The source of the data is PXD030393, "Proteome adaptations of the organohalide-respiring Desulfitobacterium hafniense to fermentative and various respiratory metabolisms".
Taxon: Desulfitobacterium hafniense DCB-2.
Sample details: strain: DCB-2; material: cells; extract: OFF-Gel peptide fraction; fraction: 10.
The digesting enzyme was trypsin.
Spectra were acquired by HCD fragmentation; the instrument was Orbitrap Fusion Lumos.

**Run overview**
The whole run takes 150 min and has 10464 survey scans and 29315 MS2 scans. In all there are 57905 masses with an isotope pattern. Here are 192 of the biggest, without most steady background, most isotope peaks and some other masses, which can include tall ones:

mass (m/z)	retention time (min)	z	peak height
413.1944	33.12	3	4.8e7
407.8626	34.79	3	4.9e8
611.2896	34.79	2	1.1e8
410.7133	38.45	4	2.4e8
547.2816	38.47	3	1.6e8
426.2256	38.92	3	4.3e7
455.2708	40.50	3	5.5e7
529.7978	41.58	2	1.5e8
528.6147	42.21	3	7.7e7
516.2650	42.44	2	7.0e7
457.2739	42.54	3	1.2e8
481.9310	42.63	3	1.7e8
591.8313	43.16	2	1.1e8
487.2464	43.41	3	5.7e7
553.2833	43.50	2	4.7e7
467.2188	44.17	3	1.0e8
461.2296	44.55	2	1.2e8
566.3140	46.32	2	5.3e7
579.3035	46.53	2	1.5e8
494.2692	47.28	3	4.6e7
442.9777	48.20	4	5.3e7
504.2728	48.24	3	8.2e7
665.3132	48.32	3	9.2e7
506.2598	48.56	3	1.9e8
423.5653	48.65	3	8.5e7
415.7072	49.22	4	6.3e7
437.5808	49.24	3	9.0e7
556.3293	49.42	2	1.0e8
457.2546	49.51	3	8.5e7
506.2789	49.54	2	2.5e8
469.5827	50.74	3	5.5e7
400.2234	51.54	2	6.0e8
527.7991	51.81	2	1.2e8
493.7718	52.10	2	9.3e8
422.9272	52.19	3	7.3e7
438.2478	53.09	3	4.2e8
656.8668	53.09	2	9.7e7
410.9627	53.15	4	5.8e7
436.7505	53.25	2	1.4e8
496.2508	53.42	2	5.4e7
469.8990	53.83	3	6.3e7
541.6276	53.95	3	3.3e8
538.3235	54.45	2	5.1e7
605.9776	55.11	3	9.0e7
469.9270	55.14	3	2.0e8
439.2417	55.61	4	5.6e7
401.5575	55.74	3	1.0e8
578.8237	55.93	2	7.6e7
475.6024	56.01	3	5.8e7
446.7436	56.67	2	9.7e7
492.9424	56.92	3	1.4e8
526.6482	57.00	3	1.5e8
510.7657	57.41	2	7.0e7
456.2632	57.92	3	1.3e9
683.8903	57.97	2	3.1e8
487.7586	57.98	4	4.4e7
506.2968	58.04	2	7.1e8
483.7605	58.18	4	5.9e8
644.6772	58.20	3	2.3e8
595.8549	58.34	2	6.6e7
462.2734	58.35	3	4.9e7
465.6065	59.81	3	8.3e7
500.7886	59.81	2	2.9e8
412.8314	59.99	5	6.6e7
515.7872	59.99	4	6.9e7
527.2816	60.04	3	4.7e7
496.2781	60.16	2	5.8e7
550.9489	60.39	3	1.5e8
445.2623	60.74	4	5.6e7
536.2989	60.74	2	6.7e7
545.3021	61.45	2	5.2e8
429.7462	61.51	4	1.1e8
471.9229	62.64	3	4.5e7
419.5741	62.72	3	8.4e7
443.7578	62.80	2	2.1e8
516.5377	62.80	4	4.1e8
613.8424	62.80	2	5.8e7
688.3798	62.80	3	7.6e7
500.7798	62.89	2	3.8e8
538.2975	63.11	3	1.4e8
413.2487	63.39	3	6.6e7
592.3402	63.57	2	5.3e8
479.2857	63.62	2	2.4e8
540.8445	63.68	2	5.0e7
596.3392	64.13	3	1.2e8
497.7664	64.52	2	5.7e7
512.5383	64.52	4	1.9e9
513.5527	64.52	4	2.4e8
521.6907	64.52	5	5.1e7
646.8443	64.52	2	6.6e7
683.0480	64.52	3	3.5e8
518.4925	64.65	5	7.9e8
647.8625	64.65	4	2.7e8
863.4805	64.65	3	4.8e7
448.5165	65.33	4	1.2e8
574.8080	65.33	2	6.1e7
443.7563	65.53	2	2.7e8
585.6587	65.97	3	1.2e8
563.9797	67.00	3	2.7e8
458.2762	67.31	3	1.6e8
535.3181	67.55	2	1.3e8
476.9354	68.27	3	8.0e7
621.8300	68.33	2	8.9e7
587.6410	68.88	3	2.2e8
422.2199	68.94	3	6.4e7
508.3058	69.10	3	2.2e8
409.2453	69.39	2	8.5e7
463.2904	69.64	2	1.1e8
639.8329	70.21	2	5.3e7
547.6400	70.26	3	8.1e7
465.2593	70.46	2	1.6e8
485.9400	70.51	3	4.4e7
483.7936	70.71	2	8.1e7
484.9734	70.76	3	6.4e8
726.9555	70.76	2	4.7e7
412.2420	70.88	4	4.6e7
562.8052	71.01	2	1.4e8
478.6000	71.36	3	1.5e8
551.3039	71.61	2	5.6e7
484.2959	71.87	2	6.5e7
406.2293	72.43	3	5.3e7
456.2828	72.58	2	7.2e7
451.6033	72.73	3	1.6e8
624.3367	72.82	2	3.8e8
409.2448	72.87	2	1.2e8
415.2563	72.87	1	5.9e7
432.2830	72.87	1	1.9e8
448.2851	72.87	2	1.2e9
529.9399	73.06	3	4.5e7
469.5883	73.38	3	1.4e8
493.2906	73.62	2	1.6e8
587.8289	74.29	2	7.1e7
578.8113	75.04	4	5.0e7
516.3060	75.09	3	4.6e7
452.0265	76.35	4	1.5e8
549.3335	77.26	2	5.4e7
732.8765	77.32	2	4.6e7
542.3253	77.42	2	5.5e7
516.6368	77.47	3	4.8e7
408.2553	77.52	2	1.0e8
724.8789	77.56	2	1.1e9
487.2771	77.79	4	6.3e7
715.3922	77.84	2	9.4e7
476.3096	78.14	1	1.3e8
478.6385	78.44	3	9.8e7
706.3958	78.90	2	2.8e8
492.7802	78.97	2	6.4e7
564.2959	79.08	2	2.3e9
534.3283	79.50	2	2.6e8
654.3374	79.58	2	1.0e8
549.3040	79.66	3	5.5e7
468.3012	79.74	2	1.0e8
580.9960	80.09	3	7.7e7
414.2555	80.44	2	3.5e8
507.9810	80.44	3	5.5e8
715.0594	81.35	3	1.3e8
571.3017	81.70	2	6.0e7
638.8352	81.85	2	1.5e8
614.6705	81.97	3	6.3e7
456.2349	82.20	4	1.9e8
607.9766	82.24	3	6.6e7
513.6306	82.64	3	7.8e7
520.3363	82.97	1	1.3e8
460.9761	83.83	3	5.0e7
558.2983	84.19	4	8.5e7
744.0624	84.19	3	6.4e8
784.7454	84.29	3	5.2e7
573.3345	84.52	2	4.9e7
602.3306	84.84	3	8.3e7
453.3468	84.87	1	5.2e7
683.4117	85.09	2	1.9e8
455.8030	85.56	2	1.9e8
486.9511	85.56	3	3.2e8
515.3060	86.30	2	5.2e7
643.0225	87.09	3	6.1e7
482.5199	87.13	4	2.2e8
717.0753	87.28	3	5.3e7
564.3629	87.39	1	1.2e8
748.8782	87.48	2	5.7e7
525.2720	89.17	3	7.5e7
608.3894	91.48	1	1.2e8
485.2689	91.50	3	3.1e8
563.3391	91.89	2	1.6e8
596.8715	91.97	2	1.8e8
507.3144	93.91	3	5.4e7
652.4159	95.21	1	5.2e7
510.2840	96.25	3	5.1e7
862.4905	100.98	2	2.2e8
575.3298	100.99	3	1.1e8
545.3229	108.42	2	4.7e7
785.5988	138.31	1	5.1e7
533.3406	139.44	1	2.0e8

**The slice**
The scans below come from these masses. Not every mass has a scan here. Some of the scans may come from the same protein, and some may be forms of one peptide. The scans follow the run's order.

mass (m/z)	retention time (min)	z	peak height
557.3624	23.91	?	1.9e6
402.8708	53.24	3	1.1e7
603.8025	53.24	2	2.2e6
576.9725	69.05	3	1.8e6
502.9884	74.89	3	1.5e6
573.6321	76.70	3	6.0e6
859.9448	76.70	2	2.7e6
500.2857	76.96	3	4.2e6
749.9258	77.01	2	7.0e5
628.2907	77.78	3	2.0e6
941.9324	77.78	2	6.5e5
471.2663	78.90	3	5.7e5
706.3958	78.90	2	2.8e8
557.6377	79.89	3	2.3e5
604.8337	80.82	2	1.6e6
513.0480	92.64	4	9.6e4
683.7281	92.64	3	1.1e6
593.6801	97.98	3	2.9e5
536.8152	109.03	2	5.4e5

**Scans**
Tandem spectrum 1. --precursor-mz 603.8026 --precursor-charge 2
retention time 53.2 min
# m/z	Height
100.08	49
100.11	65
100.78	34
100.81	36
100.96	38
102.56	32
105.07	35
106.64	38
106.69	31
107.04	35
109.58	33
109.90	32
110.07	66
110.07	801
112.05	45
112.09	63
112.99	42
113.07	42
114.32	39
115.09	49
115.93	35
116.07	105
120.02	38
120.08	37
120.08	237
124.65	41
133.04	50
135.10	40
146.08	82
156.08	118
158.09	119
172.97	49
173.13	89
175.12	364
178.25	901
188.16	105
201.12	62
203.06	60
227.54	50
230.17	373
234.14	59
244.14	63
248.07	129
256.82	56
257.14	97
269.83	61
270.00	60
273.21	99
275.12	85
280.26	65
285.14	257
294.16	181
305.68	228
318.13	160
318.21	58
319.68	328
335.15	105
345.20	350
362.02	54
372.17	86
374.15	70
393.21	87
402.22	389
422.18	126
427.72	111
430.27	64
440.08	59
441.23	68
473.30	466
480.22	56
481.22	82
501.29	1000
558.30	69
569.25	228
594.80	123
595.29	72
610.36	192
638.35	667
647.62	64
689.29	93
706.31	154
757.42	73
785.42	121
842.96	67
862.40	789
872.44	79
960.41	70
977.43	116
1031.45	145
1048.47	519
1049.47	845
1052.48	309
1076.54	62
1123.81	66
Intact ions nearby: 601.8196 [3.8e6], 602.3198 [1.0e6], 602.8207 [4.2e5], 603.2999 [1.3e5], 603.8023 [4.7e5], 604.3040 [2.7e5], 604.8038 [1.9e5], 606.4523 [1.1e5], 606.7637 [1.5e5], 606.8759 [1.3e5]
Peak annotations: 175.12 [y1 +R]; 335.15 [y2 +C(+57.02)]; 422.18 [y3 +S]; 569.25 [y4 +F]; 706.31 [y5 +H]; 862.40 [y7 +GV]; 345.20 [b1 +(+229.16)-D]; 402.22 [b2 +G]; 501.29 [b3 +V]; 638.35 [b4 +H]; 319.68 [b4²⁺]; 785.42 [b5 +F]; 393.21 [b5²⁺]; 158.09 [y1-NH3]; 318.13 [y2-NH3]; 689.29 [y5-NH3]; 427.72 [b6-H2O²⁺]; 473.30 [a3]; 610.36 [a4]; 757.42 [a5]; 594.80 [p-H2O²⁺]; 595.29 [p-NH3²⁺]; 248.07 [internal SC(+57.02)]; 257.14 [internal HF-CO]; 285.14 [internal HF]; 294.16 [internal GVH]; 372.17 [internal HFS]; 441.23 [internal GVHF]; 110.07 [imm H]; 112.09 [imm R-NH3]; 120.08 [imm F]; 133.04 [imm C(cam)]; 230.17 [tag ion]
Assignment: (+229.16)-DGVHFSC(+57.02)R
Certainty: 99%
From: Nitrite and sulphite reductase 4Fe-4S region (Dhaf_0868, B8FX45)

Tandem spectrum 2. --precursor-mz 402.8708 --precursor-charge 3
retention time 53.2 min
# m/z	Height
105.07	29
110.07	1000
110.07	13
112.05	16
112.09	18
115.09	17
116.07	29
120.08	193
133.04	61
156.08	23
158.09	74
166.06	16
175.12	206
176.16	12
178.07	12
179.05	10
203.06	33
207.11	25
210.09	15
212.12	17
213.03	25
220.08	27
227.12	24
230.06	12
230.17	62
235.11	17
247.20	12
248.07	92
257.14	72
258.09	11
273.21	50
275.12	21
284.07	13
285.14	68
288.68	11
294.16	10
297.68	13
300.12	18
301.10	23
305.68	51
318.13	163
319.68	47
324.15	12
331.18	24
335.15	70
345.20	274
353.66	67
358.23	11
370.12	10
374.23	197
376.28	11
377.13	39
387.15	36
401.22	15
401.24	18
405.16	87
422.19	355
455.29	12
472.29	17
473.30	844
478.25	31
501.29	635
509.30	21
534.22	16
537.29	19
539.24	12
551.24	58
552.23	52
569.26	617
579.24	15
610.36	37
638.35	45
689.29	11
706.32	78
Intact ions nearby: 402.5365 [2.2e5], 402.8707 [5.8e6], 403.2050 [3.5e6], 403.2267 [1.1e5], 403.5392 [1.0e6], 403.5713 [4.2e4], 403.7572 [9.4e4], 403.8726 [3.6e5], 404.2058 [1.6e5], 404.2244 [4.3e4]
The same neutral mass as scan 1, at another charge and at about the same time. Recurring here: that scan's b3, b4, b4²⁺, y1, y2, y3, y4 and y5.
Peak annotations: 175.12 [y1 +R]; 335.15 [y2 +C(+57.02)]; 422.19 [y3 +S]; 569.26 [y4 +F]; 706.32 [y5 +H]; 353.66 [y5²⁺]; 345.20 [b1 +(+229.16)-D]; 501.29 [b3 +GV]; 638.35 [b4 +H]; 319.68 [b4²⁺]; 158.09 [y1-NH3]; 318.13 [y2-NH3]; 405.16 [y3-NH3]; 551.24 [y4-H2O]; 552.23 [y4-NH3]; 689.29 [y5-NH3]; 374.23 [a2]; 473.30 [a3]; 610.36 [a4]; 207.11 [internal FS-CO]; 220.08 [internal SC(+57.02)-CO]; 230.06 [internal SC(+57.02)-H2O]; 235.11 [internal FS]; 248.07 [internal SC(+57.02)]; 257.14 [internal HF-CO]; 285.14 [internal HF]; 294.16 [internal GVH]; 110.07 [imm H]; 112.09 [imm R-NH3]; 120.08 [imm F]; 133.04 [imm C(cam)]; 230.17 [tag ion]
Assignment: (+229.16)-DGVHFSC(+57.02)R
Certainty: 99%
From: Nitrite and sulphite reductase 4Fe-4S region (Dhaf_0868, B8FX45)

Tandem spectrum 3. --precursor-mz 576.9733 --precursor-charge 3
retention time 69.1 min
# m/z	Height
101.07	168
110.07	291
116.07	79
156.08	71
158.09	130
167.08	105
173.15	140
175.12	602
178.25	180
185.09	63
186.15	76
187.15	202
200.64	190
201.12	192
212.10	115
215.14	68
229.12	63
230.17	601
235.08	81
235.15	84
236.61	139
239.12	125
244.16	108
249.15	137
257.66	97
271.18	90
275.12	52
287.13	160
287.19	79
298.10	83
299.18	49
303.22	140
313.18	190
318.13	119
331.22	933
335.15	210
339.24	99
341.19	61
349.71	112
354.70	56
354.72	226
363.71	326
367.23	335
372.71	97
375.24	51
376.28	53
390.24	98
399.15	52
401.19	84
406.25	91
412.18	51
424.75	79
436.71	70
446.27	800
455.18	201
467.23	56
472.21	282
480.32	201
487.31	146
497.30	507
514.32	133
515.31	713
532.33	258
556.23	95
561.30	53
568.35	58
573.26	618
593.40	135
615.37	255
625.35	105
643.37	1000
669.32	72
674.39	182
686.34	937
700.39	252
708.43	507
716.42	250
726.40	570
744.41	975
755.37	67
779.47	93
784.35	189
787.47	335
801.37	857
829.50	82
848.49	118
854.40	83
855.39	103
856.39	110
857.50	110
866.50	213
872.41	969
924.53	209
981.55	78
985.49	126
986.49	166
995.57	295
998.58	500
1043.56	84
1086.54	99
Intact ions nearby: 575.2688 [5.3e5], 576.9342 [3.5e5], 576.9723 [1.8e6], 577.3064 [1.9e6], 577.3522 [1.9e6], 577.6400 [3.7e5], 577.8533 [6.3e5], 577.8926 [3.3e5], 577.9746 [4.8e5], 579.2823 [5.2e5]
Peak annotations: 175.12 [y1 +R]; 335.15 [y2 +C(+57.02)]; 472.21 [y3 +H]; 236.61 [y3²⁺]; 573.26 [y4 +T]; 287.13 [y4²⁺]; 686.34 [y5 +L]; 801.37 [y6 +N(+0.98)]; 401.19 [y6²⁺]; 872.41 [y7 +A]; 436.71 [y7²⁺]; 985.49 [y8 +L]; 1086.54 [y9 +T]; 331.22 [b1 +(+229.16)-T]; 515.31 [b3 +PS]; 643.37 [b4 +Q]; 744.41 [b5 +T]; 857.50 [b6 +L]; 1043.56 [b8 +AN(+0.98)]; 158.09 [y1-NH3]; 318.13 [y2-NH3]; 455.18 [y3-NH3]; 556.23 [y4-NH3]; 669.32 [y5-NH3]; 784.35 [y6-NH3]; 854.40 [y7-H2O]; 855.39 [y7-NH3]; 497.30 [b3-H2O]; 625.35 [b4-H2O]; 726.40 [b5-H2O]; 303.22 [a1]; 487.31 [a3]; 615.37 [a4]; 716.42 [a5]; 829.50 [a6]; 167.08 [internal PS-H2O]; 185.09 [internal PS]; 187.15 [internal TL-CO]; 201.12 [internal N(+0.98)L-CO]; 215.14 [internal TL]; 229.12 [internal N(+0.98)L]; 239.12 [internal TH]; 298.10 [internal HC(+57.02)]; 399.15 [internal THC(+57.02)]; 467.23 [internal N(+0.98)LTH]; 101.07 [imm Q]; 110.07 [imm H]; 230.17 [tag ion]; 856.39 [y7-NH3 M+1]
Assignment: (+229.16)-TPSQTLAN(+0.98)LTHC(+57.02)R
Certainty: 99%
From: CO dehydrogenase/acetyl-CoA synthase delta subunit, TIM barrel (Dhaf_2796, B8FXA1)

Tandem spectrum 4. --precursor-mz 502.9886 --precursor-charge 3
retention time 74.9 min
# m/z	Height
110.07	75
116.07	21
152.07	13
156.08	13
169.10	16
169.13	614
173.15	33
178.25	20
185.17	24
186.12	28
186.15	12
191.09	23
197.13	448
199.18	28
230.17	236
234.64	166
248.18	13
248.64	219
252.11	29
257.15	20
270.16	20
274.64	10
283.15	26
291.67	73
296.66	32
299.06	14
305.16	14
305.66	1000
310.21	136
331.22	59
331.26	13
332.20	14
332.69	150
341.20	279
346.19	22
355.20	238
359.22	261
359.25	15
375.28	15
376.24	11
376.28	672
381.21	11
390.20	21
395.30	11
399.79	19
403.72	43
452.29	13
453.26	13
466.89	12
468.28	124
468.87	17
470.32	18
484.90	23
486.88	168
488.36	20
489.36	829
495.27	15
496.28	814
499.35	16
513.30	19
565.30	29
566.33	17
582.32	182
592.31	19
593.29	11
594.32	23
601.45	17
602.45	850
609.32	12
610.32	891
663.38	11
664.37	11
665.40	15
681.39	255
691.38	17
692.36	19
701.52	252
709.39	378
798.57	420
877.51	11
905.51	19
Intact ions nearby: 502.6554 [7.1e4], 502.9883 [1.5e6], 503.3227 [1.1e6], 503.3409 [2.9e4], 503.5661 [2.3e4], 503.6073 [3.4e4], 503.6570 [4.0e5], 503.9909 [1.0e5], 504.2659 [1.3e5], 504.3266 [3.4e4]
Peak annotations: 376.28 [y1 +K(+229.16)]; 489.36 [y2 +I]; 602.45 [y3 +I]; 701.52 [y4 +V]; 798.57 [y5 +P]; 399.79 [y5²⁺]; 359.22 [b1 +(+229.16)-E]; 496.28 [b2 +H]; 248.64 [b2²⁺]; 610.32 [b3 +N]; 305.66 [b3²⁺]; 709.39 [b4 +V]; 355.20 [b4²⁺]; 403.72 [b5²⁺ +P]; 905.51 [b6 +V]; 453.26 [b6²⁺]; 359.25 [y1-NH3]; 592.31 [b3-H2O]; 593.29 [b3-NH3]; 296.66 [b3-H2O²⁺]; 691.38 [b4-H2O]; 692.36 [b4-NH3]; 346.19 [b4-H2O²⁺]; 331.22 [a1]; 468.28 [a2]; 582.32 [a3]; 681.39 [a4]; 877.51 [a6]; 169.13 [internal VP-CO]; 197.13 [internal VP]; 252.11 [internal HN]; 310.21 [internal PVI]; 110.07 [imm H]; 230.17 [tag ion]
Assignment: (+229.16)-EHNVPVIIK(+229.16)
Certainty: 99%
From: CO dehydrogenase/acetyl-CoA synthase delta subunit, TIM barrel (Dhaf_2796, B8FXA1)

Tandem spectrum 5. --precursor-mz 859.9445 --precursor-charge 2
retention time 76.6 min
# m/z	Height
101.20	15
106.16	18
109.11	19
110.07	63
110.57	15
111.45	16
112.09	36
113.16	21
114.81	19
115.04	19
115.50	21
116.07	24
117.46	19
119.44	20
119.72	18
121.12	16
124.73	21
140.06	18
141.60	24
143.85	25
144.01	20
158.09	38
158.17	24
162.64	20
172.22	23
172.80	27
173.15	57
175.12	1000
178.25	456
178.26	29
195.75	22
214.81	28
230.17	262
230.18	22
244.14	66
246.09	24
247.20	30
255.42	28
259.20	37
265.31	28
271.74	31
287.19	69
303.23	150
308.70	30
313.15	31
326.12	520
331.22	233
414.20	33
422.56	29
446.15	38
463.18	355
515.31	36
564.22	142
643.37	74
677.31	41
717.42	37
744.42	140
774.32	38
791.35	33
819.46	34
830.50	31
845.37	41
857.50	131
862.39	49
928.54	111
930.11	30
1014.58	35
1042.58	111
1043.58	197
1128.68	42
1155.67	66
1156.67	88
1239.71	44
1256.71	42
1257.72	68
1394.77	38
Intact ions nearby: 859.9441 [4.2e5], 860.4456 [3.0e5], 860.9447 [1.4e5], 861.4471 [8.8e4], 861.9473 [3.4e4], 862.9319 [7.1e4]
Against scan 3, this peptide measures about 10.02 Da lighter. Recurring here: scan 3's b1, b3, b4, b5, b6 and y1. Moved by the same mass: that scan's y6 to 791.35, y7 to 862.39.
Peak annotations: 175.12 [y1 +R]; 326.12 [y2 +C(+47.98)]; 463.18 [y3 +H]; 564.22 [y4 +T]; 677.31 [y5 +L]; 791.35 [y6 +N]; 862.39 [y7 +A]; 331.22 [b1 +(+229.16)-T]; 515.31 [b3 +PS]; 643.37 [b4 +Q]; 744.42 [b5 +T]; 857.50 [b6 +L]; 928.54 [b7 +A]; 1042.58 [b8 +N]; 1155.67 [b9 +L]; 1256.71 [b10 +T]; 158.09 [y1-NH3]; 446.15 [y3-NH3]; 774.32 [y6-NH3]; 845.37 [y7-NH3]; 303.23 [a1]; 1014.58 [a8]; 313.15 [internal PSQ]; 414.20 [internal PSQT]; 110.07 [imm H]; 112.09 [imm R-NH3]; 230.17 [tag ion]; 1156.67 [b9 M+1]
Assignment: (+229.16)-TPSQTLANLTHC(+47.98)R
Certainty: 90%
From: CO dehydrogenase/acetyl-CoA synthase delta subunit, TIM barrel (Dhaf_2796, B8FXA1)

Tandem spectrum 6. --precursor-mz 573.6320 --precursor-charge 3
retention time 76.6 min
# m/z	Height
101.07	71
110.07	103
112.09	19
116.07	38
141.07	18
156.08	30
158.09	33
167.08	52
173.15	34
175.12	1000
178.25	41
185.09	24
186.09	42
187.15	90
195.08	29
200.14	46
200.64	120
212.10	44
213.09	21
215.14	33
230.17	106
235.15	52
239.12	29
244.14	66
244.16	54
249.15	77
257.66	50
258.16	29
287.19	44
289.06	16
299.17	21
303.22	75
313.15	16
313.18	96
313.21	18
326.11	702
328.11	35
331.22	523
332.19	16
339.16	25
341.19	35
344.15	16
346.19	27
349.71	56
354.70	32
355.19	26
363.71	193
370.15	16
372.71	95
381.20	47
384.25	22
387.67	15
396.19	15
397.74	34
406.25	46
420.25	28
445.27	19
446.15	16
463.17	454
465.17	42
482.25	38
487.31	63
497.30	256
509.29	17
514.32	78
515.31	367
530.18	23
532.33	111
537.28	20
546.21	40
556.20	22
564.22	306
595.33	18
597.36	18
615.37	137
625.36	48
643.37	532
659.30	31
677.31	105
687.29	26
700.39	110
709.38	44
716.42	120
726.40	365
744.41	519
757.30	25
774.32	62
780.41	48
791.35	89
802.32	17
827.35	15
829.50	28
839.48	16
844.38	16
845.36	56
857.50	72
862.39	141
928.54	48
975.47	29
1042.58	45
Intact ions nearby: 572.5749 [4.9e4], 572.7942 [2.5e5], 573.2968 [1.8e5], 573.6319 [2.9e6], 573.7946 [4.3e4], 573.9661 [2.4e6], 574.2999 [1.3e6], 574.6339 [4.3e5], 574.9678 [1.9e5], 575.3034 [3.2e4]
Same neutral mass as scan 5, in a different charge state and at about the same time. Shared peaks include scan 5's b8, y1, y2, y3, y4, y5, y6 and y7.
Peak annotations: 175.12 [y1 +R]; 326.11 [y2 +C(+47.98)]; 463.17 [y3 +H]; 564.22 [y4 +T]; 677.31 [y5 +L]; 339.16 [y5²⁺]; 791.35 [y6 +N]; 862.39 [y7 +A]; 975.47 [y8 +L]; 331.22 [b1 +(+229.16)-T]; 515.31 [b3 +PS]; 643.37 [b4 +Q]; 744.41 [b5 +T]; 857.50 [b6 +L]; 928.54 [b7 +A]; 1042.58 [b8 +N]; 158.09 [y1-NH3]; 446.15 [y3-NH3]; 546.21 [y4-H2O]; 659.30 [y5-H2O]; 774.32 [y6-NH3]; 387.67 [y6-NH3²⁺]; 844.38 [y7-H2O]; 845.36 [y7-NH3]; 497.30 [b3-H2O]; 625.36 [b4-H2O]; 726.40 [b5-H2O]; 839.48 [b6-H2O]; 303.22 [a1]; 487.31 [a3]; 615.37 [a4]; 716.42 [a5]; 829.50 [a6]; 167.08 [internal PS-H2O]; 185.09 [internal PS]; 186.09 [internal AN]; 187.15 [internal TL-CO]; 215.14 [internal TL]; 239.12 [internal TH]; 289.06 [internal HC(+47.98)]; 299.17 [internal LAN]; 313.15 [internal PSQ]; 101.07 [imm Q]; 110.07 [imm H]; 112.09 [imm R-NH3]; 230.17 [tag ion]
Assignment: (+229.16)-TPSQTLANLTHC(+47.98)R
Certainty: 90%
From: CO dehydrogenase/acetyl-CoA synthase delta subunit, TIM barrel (Dhaf_2796, B8FXA1)

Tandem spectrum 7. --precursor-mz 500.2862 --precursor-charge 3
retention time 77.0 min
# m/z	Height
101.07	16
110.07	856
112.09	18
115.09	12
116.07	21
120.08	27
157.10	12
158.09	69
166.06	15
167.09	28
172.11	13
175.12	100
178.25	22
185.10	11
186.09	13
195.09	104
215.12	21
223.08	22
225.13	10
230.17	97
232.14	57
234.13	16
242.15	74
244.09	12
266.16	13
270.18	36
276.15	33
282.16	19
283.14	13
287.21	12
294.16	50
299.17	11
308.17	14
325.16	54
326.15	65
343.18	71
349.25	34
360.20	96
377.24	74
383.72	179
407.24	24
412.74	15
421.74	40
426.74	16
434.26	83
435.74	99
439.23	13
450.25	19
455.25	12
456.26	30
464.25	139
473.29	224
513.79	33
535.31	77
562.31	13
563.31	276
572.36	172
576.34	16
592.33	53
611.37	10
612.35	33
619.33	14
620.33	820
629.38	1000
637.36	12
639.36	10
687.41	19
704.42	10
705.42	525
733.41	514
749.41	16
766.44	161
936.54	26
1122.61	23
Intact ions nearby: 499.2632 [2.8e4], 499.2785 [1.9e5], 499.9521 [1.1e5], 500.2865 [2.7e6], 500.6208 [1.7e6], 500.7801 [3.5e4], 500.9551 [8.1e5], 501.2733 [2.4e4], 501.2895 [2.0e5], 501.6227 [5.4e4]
Peak annotations: 175.12 [y1 +R]; 232.14 [y2 +G]; 360.20 [y3 +Q]; 473.29 [y4 +I]; 572.36 [y5 +V]; 629.38 [y6 +G]; 766.44 [y7 +H]; 383.72 [y7²⁺]; 936.54 [y9 +GL]; 1122.61 [y11 +GE]; 377.24 [b1 +(+229.16)-F]; 434.26 [b2 +G]; 563.31 [b3 +E]; 620.33 [b4 +G]; 733.41 [b5 +L]; 435.74 [b6²⁺ +H]; 464.25 [b7²⁺ +G]; 513.79 [b8²⁺ +V]; 158.09 [y1-NH3]; 215.12 [y2-NH3]; 343.18 [y3-NH3]; 456.26 [y4-NH3]; 612.35 [y6-NH3]; 749.41 [y7-NH3]; 426.74 [b6-H2O²⁺]; 455.25 [b7-H2O²⁺]; 349.25 [a1]; 535.31 [a3]; 592.33 [a4]; 705.42 [a5]; 157.10 [internal GV]; 167.09 [internal HG-CO]; 186.09 [internal QG]; 195.09 [internal HG]; 242.15 [internal IQ]; 244.09 [internal GEG]; 270.18 [internal GVI]; 294.16 [internal HGV]; 299.17 [internal IQG]; 308.17 [internal GLH]; 407.24 [internal LHGV]; 101.07 [imm Q]; 110.07 [imm H]; 112.09 [imm R-NH3]; 120.08 [imm F]; 230.17 [tag ion]
Assignment: (+229.16)-FGEGLHGVIQGR
Certainty: 99%
From: Glycogen synthase (glgA, B8G1G3)

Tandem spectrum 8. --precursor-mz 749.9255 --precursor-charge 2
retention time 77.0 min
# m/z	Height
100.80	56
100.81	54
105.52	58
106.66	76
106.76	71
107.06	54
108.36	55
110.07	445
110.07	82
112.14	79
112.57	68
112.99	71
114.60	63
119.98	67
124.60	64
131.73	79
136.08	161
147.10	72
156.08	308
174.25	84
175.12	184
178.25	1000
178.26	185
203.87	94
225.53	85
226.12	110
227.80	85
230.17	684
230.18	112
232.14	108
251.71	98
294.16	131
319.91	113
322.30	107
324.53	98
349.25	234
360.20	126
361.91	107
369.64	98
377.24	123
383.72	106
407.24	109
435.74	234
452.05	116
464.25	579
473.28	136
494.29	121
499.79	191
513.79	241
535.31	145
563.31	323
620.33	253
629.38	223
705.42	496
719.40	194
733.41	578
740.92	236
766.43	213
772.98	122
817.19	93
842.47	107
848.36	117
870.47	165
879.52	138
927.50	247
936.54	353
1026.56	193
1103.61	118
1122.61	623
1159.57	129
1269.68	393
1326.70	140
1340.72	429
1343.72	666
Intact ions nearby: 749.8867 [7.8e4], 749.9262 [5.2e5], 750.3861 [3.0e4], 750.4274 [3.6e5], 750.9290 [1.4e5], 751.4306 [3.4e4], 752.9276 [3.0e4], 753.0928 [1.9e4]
Same neutral mass as scan 7, in a different charge state and at about the same time. Shared peaks include that scan's y2, y3, y4, y6, y7, y7²⁺, y9 and y11.
Peak annotations: 175.12 [y1 +R]; 232.14 [y2 +G]; 360.20 [y3 +Q]; 473.28 [y4 +I]; 629.38 [y6 +GV]; 766.43 [y7 +H]; 383.72 [y7²⁺]; 879.52 [y8 +L]; 936.54 [y9 +G]; 1122.61 [y11 +GE]; 377.24 [b1 +(+229.16)-F]; 563.31 [b3 +GE]; 620.33 [b4 +G]; 733.41 [b5 +L]; 870.47 [b6 +H]; 435.74 [b6²⁺]; 927.50 [b7 +G]; 464.25 [b7²⁺]; 1026.56 [b8 +V]; 513.79 [b8²⁺]; 349.25 [a1]; 535.31 [a3]; 705.42 [a5]; 740.92 [p-H2O²⁺]; 294.16 [internal HGV]; 407.24 [internal LHGV]; 110.07 [imm H]; 230.17 [tag ion]
Assignment: (+229.16)-FGEGLHGVIQGR
Certainty: 99%
From: Glycogen synthase (glgA, B8G1G3)

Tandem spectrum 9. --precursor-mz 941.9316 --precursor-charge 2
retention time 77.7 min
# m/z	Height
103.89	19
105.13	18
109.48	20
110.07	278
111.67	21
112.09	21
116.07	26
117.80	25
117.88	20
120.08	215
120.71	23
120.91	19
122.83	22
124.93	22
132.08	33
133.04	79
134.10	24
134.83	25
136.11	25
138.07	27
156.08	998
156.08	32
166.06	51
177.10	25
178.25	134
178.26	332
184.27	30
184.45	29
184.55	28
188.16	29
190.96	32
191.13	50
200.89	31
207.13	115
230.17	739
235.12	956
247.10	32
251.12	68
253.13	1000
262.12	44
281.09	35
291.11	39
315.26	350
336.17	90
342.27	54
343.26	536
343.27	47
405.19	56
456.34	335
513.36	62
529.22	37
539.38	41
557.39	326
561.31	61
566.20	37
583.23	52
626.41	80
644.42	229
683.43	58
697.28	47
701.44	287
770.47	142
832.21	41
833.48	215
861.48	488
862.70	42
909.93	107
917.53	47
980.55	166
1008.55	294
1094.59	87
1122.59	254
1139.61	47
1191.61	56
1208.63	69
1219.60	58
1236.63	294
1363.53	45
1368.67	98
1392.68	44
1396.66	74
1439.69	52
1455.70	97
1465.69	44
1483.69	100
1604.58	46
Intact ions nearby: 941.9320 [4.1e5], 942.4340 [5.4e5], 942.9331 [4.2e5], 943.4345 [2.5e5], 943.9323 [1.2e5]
Peak annotations: 156.08 [y1 +H]; 253.13 [y2 +P]; 343.26 [b1 +(+229.16)-I]; 456.34 [b2 +I]; 557.39 [b3 +T]; 644.42 [b4 +S]; 701.44 [b5 +G]; 861.48 [b6 +C(+57.02)]; 1008.55 [b7 +F]; 1122.59 [b8 +N]; 1236.63 [b9 +N]; 1396.66 [b10 +C(+57.02)]; 1483.69 [b11 +S]; 138.07 [y1-H2O]; 235.12 [y2-H2O]; 336.17 [y3-CH4SO]; 583.23 [y5-CH4SO]; 697.28 [y6-CH4SO]; 1363.53 [y12-CH4SO]; 539.38 [b3-H2O]; 626.41 [b4-H2O]; 683.43 [b5-H2O]; 1219.60 [b9-NH3]; 1465.69 [b11-H2O]; 315.26 [a1]; 833.48 [a6]; 980.55 [a7]; 1094.59 [a8]; 1208.63 [a9]; 1368.67 [a10]; 1455.70 [a11]; 909.93 [p-CH4SO²⁺]; 262.12 [internal FN]; 110.07 [imm H]; 120.08 [imm F]; 133.04 [imm C(cam)]; 230.17 [tag ion]
Assignment: (+229.16)-IITSGC(+57.02)FNNC(+57.02)SM(+15.99)PH
Certainty: 99%
From: Nitrite and sulphite reductase 4Fe-4S region (Dhaf_0868, B8FX45)

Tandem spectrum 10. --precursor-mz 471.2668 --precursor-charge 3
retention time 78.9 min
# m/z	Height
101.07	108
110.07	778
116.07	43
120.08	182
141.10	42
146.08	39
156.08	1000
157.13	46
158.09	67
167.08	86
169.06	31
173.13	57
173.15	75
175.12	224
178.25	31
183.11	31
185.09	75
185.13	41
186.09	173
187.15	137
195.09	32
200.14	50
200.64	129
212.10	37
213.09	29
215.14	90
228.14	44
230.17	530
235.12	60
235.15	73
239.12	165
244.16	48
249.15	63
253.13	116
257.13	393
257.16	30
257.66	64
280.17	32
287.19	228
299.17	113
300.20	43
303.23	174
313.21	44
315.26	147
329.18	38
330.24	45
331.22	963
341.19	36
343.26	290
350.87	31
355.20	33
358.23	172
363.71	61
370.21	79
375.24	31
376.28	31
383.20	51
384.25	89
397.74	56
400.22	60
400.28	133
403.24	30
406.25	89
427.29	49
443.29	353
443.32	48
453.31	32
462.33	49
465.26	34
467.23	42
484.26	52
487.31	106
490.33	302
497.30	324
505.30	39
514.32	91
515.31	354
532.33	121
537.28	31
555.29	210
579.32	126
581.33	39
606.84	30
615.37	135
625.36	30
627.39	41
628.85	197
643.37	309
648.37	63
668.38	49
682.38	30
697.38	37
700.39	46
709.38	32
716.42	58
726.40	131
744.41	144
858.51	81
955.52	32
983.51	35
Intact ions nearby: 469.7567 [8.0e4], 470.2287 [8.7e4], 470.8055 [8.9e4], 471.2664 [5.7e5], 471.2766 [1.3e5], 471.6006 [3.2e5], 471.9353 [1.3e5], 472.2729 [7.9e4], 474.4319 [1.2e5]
Relative to scan 6, this peptide measures about 307.10 Da lighter. The peaks in common include scan 6's b1, b3, b4 and b5. Moved by the same mass: that scan's y3 to 156.08 (y1 here), y4 to 257.13 (y2 here), y5 to 370.21 (y3 here), y6 to 484.26 (y4 here), y7 to 555.29 (y5 here).
Peak annotations: 156.08 [y1 +H]; 257.13 [y2 +T]; 370.21 [y3 +L]; 484.26 [y4 +N]; 555.29 [y5 +A]; 668.38 [y6 +L]; 331.22 [b1 +(+229.16)-T]; 515.31 [b3 +PS]; 643.37 [b4 +Q]; 744.41 [b5 +T]; 239.12 [y2-H2O]; 467.23 [y4-NH3]; 537.28 [y5-H2O]; 497.30 [b3-H2O]; 625.36 [b4-H2O]; 726.40 [b5-H2O]; 303.23 [a1]; 400.28 [a2]; 487.31 [a3]; 615.37 [a4]; 716.42 [a5]; 157.13 [internal LA-CO]; 158.09 [internal AN-CO]; 167.08 [internal PS-H2O]; 185.09 [internal PS]; 185.13 [internal LA]; 186.09 [internal AN]; 187.15 [internal TL-CO]; 200.14 [internal NL-CO]; 215.14 [internal TL]; 228.14 [internal NL]; 299.17 [internal LAN]; 329.18 [internal NLT]; 400.22 [internal TLAN]; 101.07 [imm Q]; 110.07 [imm H]; 230.17 [tag ion]
Assignment: (+229.16)-TPSQTLANLTH
Certainty: 99%
From: CO dehydrogenase/acetyl-CoA synthase delta subunit, TIM barrel (Dhaf_2796, B8FXA1)

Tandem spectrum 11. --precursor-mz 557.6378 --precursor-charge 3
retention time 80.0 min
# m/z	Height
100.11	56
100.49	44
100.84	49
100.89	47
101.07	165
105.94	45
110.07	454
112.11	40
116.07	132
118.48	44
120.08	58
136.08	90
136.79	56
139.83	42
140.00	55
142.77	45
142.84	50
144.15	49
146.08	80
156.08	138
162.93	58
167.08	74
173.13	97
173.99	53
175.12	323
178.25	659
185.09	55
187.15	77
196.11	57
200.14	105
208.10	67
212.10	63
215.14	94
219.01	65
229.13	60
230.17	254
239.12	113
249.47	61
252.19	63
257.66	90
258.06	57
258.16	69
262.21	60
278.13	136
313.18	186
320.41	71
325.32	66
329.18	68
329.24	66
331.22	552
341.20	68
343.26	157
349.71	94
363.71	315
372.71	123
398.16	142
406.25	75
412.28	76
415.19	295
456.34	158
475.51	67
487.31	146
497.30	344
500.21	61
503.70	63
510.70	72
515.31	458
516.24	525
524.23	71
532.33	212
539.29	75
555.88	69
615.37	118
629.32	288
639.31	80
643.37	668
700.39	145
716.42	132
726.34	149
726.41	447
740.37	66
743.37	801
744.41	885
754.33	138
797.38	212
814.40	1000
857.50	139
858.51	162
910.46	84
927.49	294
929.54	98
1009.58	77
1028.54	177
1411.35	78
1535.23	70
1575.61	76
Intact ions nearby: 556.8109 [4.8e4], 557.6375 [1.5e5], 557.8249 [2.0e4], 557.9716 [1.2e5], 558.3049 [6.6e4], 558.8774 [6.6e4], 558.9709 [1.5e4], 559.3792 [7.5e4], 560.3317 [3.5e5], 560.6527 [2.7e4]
Relative to scan 6, the neutral mass is about 47.98 Da lighter. The peaks in common include scan 6's b1, b3, b4, b5, b6 and y1. Moved by the same mass: that scan's y2 to 278.13, y3 to 415.19, y4 to 516.24, y5 to 629.32, y6 to 743.37.
Peak annotations: 175.12 [y1 +R]; 278.13 [y2 +C]; 415.19 [y3 +H]; 208.10 [y3²⁺]; 516.24 [y4 +T]; 629.32 [y5 +L]; 743.37 [y6 +N]; 814.40 [y7 +A]; 927.49 [y8 +L]; 1028.54 [y9 +T]; 331.22 [b1 +(+229.16)-T]; 515.31 [b3 +PS]; 643.37 [b4 +Q]; 744.41 [b5 +T]; 857.50 [b6 +L]; 398.16 [y3-NH3]; 726.34 [y6-NH3]; 797.38 [y7-NH3]; 910.46 [y8-NH3]; 497.30 [b3-H2O]; 726.41 [b5-H2O]; 487.31 [a3]; 615.37 [a4]; 716.42 [a5]; 167.08 [internal PS-H2O]; 185.09 [internal PS]; 187.15 [internal TL-CO]; 215.14 [internal TL]; 239.12 [internal TH]; 101.07 [imm Q]; 110.07 [imm H]; 230.17 [tag ion]
Assignment: (+229.16)-TPSQTLANLTHCR
Certainty: 99%
From: CO dehydrogenase/acetyl-CoA synthase delta subunit, TIM barrel (Dhaf_2796, B8FXA1)

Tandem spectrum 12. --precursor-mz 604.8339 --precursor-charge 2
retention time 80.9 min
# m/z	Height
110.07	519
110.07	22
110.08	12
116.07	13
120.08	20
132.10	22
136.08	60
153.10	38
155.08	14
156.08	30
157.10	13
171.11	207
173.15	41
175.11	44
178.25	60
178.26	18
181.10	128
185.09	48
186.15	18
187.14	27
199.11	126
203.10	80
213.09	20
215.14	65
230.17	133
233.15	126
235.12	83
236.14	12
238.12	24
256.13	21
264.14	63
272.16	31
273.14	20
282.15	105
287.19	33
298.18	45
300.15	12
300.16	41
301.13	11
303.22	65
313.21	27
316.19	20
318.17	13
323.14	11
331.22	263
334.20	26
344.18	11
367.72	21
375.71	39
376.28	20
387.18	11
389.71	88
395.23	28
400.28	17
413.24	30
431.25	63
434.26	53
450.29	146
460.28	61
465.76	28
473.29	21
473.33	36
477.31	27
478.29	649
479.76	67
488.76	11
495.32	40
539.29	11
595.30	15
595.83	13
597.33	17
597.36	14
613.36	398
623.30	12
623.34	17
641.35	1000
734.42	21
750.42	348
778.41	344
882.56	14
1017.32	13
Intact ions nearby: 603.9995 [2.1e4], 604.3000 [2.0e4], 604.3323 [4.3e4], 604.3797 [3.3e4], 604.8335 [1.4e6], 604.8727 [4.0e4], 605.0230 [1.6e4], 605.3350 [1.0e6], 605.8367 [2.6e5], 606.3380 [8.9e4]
Peak annotations: 132.10 [y1 +L]; 233.15 [y2 +T]; 334.20 [y3 +T]; 431.25 [y4 +P]; 331.22 [b1 +(+229.16)-T]; 478.29 [b2 +F]; 641.35 [b3 +Y]; 778.41 [b4 +H]; 389.71 [b4²⁺]; 488.76 [b6²⁺ +PT]; 539.29 [b7²⁺ +T]; 215.14 [y2-H2O]; 316.19 [y3-H2O]; 413.24 [y4-H2O]; 460.28 [b2-H2O]; 623.34 [b3-H2O]; 479.76 [b6-H2O²⁺]; 303.22 [a1]; 450.29 [a2]; 613.36 [a3]; 750.42 [a4]; 595.83 [p-H2O²⁺]; 171.11 [internal PT-CO]; 175.11 [internal TT-CO]; 181.10 [internal PT-H2O]; 185.09 [internal TT-H2O]; 199.11 [internal PT]; 203.10 [internal TT]; 235.12 [internal HP]; 273.14 [internal YH-CO]; 282.15 [internal PTT-H2O]; 300.16 [internal PTT]; 301.13 [internal YH]; 110.07 [imm H]; 120.08 [imm F]; 136.08 [imm Y]; 230.17 [tag ion]
Assignment: (+229.16)-TFYHPTTL
Certainty: 99%
From: CO dehydrogenase/acetyl-CoA synthase delta subunit, TIM barrel (Dhaf_2796, B8FXA1)

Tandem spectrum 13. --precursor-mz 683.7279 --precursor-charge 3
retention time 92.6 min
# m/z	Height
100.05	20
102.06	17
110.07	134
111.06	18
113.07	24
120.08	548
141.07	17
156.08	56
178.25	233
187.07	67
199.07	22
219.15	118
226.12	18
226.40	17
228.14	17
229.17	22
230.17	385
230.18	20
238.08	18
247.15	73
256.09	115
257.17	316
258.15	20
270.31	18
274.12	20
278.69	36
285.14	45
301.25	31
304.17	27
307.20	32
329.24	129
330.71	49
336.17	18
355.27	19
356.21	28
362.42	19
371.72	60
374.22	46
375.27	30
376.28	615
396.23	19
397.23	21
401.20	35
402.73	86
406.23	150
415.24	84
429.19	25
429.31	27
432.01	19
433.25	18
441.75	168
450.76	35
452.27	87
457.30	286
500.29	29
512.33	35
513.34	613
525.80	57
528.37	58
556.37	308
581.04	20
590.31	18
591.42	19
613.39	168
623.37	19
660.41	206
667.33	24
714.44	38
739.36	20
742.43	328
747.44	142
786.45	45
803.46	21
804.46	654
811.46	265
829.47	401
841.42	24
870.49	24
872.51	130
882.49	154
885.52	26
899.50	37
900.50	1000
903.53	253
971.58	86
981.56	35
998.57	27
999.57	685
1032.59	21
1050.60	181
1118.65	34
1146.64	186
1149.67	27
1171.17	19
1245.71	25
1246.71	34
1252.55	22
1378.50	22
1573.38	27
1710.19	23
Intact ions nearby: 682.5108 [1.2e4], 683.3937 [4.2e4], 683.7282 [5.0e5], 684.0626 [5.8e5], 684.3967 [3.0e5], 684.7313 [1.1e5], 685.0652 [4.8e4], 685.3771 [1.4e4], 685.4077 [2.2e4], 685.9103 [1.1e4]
Peak annotations: 376.28 [y1 +K(+229.16)]; 513.34 [y2 +H]; 257.17 [y2²⁺]; 660.41 [y3 +F]; 330.71 [y3²⁺]; 747.44 [y4 +S]; 374.22 [y4²⁺]; 804.46 [y5 +G]; 402.73 [y5²⁺]; 903.53 [y6 +V]; 452.27 [y6²⁺]; 1050.60 [y7 +F]; 525.80 [y7²⁺]; 1149.67 [y8 +V]; 329.24 [b1 +(+229.16)-V]; 457.30 [b2 +Q]; 556.37 [b3 +V]; 613.39 [b4 +G]; 742.43 [b5 +E]; 829.47 [b6 +S]; 900.50 [b7 +A]; 999.57 [b8 +V]; 1146.64 [b9 +F]; 1245.71 [b10 +V]; 786.45 [y5-H2O]; 885.52 [y6-H2O]; 1032.59 [y7-H2O]; 811.46 [b6-H2O]; 882.49 [b7-H2O]; 981.56 [b8-H2O]; 301.25 [a1]; 429.31 [a2]; 528.37 [a3]; 714.44 [a5]; 872.51 [a7]; 971.58 [a8]; 1118.65 [a9]; 187.07 [internal GE]; 219.15 [internal VF-CO]; 228.14 [internal QV]; 247.15 [internal VF]; 258.15 [internal SAV]; 285.14 [internal FH]; 304.17 [internal FVG]; 429.19 [internal GSFH]; 102.06 [imm E]; 110.07 [imm H]; 120.08 [imm F]; 230.17 [tag ion]; 1246.71 [b10 M+1]
Assignment: (+229.16)-VQVGESAVFVGSFHK(+229.16)
Certainty: 99%
From: Peptidase M42 family protein (Dhaf_2766, B8FX71)

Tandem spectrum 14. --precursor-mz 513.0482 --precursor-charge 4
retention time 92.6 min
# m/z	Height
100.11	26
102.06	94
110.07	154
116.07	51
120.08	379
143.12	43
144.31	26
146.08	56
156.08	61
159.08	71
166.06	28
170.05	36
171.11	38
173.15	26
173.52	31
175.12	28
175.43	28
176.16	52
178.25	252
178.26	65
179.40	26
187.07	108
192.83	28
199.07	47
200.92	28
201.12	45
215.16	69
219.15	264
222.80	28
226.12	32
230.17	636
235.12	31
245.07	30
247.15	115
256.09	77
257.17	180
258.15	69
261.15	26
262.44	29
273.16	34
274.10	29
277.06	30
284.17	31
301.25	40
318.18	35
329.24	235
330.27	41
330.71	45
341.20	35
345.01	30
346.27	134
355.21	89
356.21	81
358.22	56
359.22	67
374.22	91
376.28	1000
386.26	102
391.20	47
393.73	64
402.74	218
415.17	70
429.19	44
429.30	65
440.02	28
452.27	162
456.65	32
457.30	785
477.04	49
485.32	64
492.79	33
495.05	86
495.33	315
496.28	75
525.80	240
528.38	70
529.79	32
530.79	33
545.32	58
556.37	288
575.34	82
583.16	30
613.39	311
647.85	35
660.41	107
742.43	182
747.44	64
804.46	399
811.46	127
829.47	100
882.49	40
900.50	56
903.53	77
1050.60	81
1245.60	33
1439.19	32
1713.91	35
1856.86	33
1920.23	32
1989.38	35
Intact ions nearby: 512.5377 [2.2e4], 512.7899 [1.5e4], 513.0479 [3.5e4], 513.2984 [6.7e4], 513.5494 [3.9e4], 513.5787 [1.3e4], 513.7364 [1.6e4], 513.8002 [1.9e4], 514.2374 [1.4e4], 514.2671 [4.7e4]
The same neutral mass as scan 13, in a different charge state and at about the same time. Recurring here: that scan's y4, y4²⁺, y5, y5²⁺, y6, y6²⁺, y7 and y7²⁺.
Peak annotations: 376.28 [y1 +K(+229.16)]; 257.17 [y2²⁺ +H]; 660.41 [y3 +F]; 330.71 [y3²⁺]; 747.44 [y4 +S]; 374.22 [y4²⁺]; 804.46 [y5 +G]; 402.74 [y5²⁺]; 903.53 [y6 +V]; 452.27 [y6²⁺]; 1050.60 [y7 +F]; 525.80 [y7²⁺]; 575.34 [y8²⁺ +V]; 329.24 [b1 +(+229.16)-V]; 457.30 [b2 +Q]; 556.37 [b3 +V]; 613.39 [b4 +G]; 742.43 [b5 +E]; 829.47 [b6 +S]; 900.50 [b7 +A]; 495.33 [y2-H2O]; 393.73 [y5-H2O²⁺]; 811.46 [b6-H2O]; 882.49 [b7-H2O]; 301.25 [a1]; 429.30 [a2]; 528.38 [a3]; 143.12 [internal AV-CO]; 159.08 [internal SA]; 171.11 [internal AV]; 187.07 [internal GE]; 219.15 [internal VF-CO]; 247.15 [internal VF]; 256.09 [internal GES-H2O]; 258.15 [internal SAV]; 274.10 [internal GES]; 318.18 [internal AVF]; 391.20 [internal FVGS]; 429.19 [internal GSFH]; 102.06 [imm E]; 110.07 [imm H]; 120.08 [imm F]; 230.17 [tag ion]
Assignment: (+229.16)-VQVGESAVFVGSFHK(+229.16)
Certainty: 99%
From: Peptidase M42 family protein (Dhaf_2766, B8FX71)

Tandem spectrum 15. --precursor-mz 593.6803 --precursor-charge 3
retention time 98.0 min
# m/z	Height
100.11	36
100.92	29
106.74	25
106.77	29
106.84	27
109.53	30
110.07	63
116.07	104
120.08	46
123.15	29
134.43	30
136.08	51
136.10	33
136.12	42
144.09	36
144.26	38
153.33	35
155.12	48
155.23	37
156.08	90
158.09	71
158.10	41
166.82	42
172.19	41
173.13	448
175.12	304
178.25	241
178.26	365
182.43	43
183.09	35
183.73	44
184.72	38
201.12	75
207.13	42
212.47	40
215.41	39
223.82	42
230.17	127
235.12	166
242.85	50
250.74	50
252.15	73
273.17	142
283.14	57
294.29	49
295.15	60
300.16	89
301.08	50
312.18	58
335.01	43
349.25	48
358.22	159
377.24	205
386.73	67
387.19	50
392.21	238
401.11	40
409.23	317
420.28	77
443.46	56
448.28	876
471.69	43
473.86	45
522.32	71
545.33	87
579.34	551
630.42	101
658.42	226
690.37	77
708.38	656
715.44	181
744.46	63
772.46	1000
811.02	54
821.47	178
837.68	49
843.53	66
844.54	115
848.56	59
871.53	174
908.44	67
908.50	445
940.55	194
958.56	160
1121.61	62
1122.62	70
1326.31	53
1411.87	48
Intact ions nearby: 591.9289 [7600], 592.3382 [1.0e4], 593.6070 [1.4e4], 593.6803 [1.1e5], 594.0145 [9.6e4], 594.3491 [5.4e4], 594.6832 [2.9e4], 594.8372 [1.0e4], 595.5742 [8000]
Peak annotations: 175.12 [y1 +R]; 312.18 [y2 +H]; 409.23 [y3 +P]; 522.32 [y4 +L]; 579.34 [y5 +G]; 708.38 [y6 +Q(+0.98)]; 821.47 [y7 +I]; 908.50 [y8 +S]; 1121.61 [y11 +GGV]; 377.24 [b1 +(+229.16)-F]; 448.28 [b2 +A]; 545.33 [b3 +P]; 658.42 [b4 +L]; 715.44 [b5 +G]; 772.46 [b6 +G]; 871.53 [b7 +V]; 958.56 [b8 +S]; 158.09 [y1-NH3]; 295.15 [y2-NH3]; 392.21 [y3-NH3]; 940.55 [b8-H2O]; 349.25 [a1]; 420.28 [a2]; 630.42 [a4]; 744.46 [a6]; 843.53 [a7]; 173.13 [internal SI-CO]; 201.12 [internal SI]; 207.13 [internal PH-CO]; 235.12 [internal PH]; 300.16 [internal IQ(+0.98)G]; 387.19 [internal SIQ(+0.98)G]; 110.07 [imm H]; 120.08 [imm F]; 230.17 [tag ion]; 1122.62 [y11 M+1]
Assignment: (+229.16)-FAPLGGVSIQ(+0.98)GLPHR
Certainty: 99%
From: Peptidase M42 family protein (Dhaf_2766, B8FX71)

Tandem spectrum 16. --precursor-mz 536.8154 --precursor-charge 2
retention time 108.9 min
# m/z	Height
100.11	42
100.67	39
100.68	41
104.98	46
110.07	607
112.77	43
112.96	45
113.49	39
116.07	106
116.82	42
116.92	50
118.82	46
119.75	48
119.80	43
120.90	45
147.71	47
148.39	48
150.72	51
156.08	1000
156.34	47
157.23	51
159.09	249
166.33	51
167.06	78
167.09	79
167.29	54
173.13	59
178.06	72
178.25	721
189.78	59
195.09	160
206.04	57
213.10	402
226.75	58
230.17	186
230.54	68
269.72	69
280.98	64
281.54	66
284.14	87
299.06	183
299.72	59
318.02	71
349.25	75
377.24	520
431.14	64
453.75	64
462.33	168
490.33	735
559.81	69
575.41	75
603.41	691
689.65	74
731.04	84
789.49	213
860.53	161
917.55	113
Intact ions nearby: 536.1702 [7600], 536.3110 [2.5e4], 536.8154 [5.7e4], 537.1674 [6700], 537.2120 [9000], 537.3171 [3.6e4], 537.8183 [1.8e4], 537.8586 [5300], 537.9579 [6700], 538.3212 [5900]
Peak annotations: 156.08 [y1 +H]; 213.10 [y2 +G]; 284.14 [y3 +A]; 377.24 [b1 +(+229.16)-F]; 490.33 [b2 +L]; 603.41 [b3 +I]; 789.49 [b4 +W]; 860.53 [b5 +A]; 917.55 [b6 +G]; 195.09 [y2-H2O]; 349.25 [a1]; 462.33 [a2]; 575.41 [a3]; 110.07 [imm H]; 159.09 [imm W]; 230.17 [tag ion]
Assignment: (+229.16)-FLIWAGH
Certainty: 99%
From: Binding-protein-dependent transport systems inner membrane component (Dhaf_1272, B8G211)

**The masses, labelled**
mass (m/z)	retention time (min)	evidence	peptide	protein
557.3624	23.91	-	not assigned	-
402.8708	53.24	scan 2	(+229.16)-DGVHFSC(+57.02)R	Nitrite and sulphite reductase 4Fe-4S region (B8FX45)
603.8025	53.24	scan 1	(+229.16)-DGVHFSC(+57.02)R	Nitrite and sulphite reductase 4Fe-4S region (B8FX45)
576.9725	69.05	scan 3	(+229.16)-TPSQTLAN(+0.98)LTHC(+57.02)R	CO dehydrogenase/acetyl-CoA synthase delta subunit, TIM barrel (B8FXA1)
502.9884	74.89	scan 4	(+229.16)-EHNVPVIIK(+229.16)	CO dehydrogenase/acetyl-CoA synthase delta subunit, TIM barrel (B8FXA1)
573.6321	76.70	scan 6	(+229.16)-TPSQTLANLTHC(+47.98)R	CO dehydrogenase/acetyl-CoA synthase delta subunit, TIM barrel (B8FXA1)
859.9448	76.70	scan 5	(+229.16)-TPSQTLANLTHC(+47.98)R	CO dehydrogenase/acetyl-CoA synthase delta subunit, TIM barrel (B8FXA1)
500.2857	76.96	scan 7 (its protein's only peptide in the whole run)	(+229.16)-FGEGLHGVIQGR	glgA (rests on one peptide)
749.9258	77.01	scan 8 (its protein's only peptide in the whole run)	(+229.16)-FGEGLHGVIQGR	glgA (rests on one peptide)
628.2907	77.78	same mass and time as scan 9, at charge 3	(+229.16)-IITSGC(+57.02)FNNC(+57.02)SM(+15.99)PH	Nitrite and sulphite reductase 4Fe-4S region (B8FX45)
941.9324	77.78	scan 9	(+229.16)-IITSGC(+57.02)FNNC(+57.02)SM(+15.99)PH	Nitrite and sulphite reductase 4Fe-4S region (B8FX45)
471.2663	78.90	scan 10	(+229.16)-TPSQTLANLTH	CO dehydrogenase/acetyl-CoA synthase delta subunit, TIM barrel (B8FXA1)
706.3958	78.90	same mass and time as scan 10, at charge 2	(+229.16)-TPSQTLANLTH	CO dehydrogenase/acetyl-CoA synthase delta subunit, TIM barrel (B8FXA1)
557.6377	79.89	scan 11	(+229.16)-TPSQTLANLTHCR	CO dehydrogenase/acetyl-CoA synthase delta subunit, TIM barrel (B8FXA1)
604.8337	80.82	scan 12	(+229.16)-TFYHPTTL	CO dehydrogenase/acetyl-CoA synthase delta subunit, TIM barrel (B8FXA1)
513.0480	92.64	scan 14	(+229.16)-VQVGESAVFVGSFHK(+229.16)	Peptidase M42 family protein (B8FX71)
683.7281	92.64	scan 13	(+229.16)-VQVGESAVFVGSFHK(+229.16)	Peptidase M42 family protein (B8FX71)
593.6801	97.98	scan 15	(+229.16)-FAPLGGVSIQ(+0.98)GLPHR	Peptidase M42 family protein (B8FX71)
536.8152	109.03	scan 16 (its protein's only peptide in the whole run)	(+229.16)-FLIWAGH	Binding-protein-dependent transport systems inner membrane component (B8G211) (rests on one peptide)

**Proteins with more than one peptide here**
- Scans 1, 2 and 9: 2 peptides of Nitrite and sulphite reductase 4Fe-4S region (Dhaf_0868, B8FX45). These scans cover residues 141-148 and 259-272 of its 352 residues.
- Scans 3, 4, 5, 6, 10, 11 and 12: 4 peptides of CO dehydrogenase/acetyl-CoA synthase delta subunit, TIM barrel (Dhaf_2796, B8FXA1). These scans cover residues 84-91, 196-204 and 234-246 of its 440 residues.
- Scans 13, 14 and 15: 2 peptides of Peptidase M42 family protein (Dhaf_2766, B8FX71). These scans cover residues 87-101 and 145-159 of its 336 residues.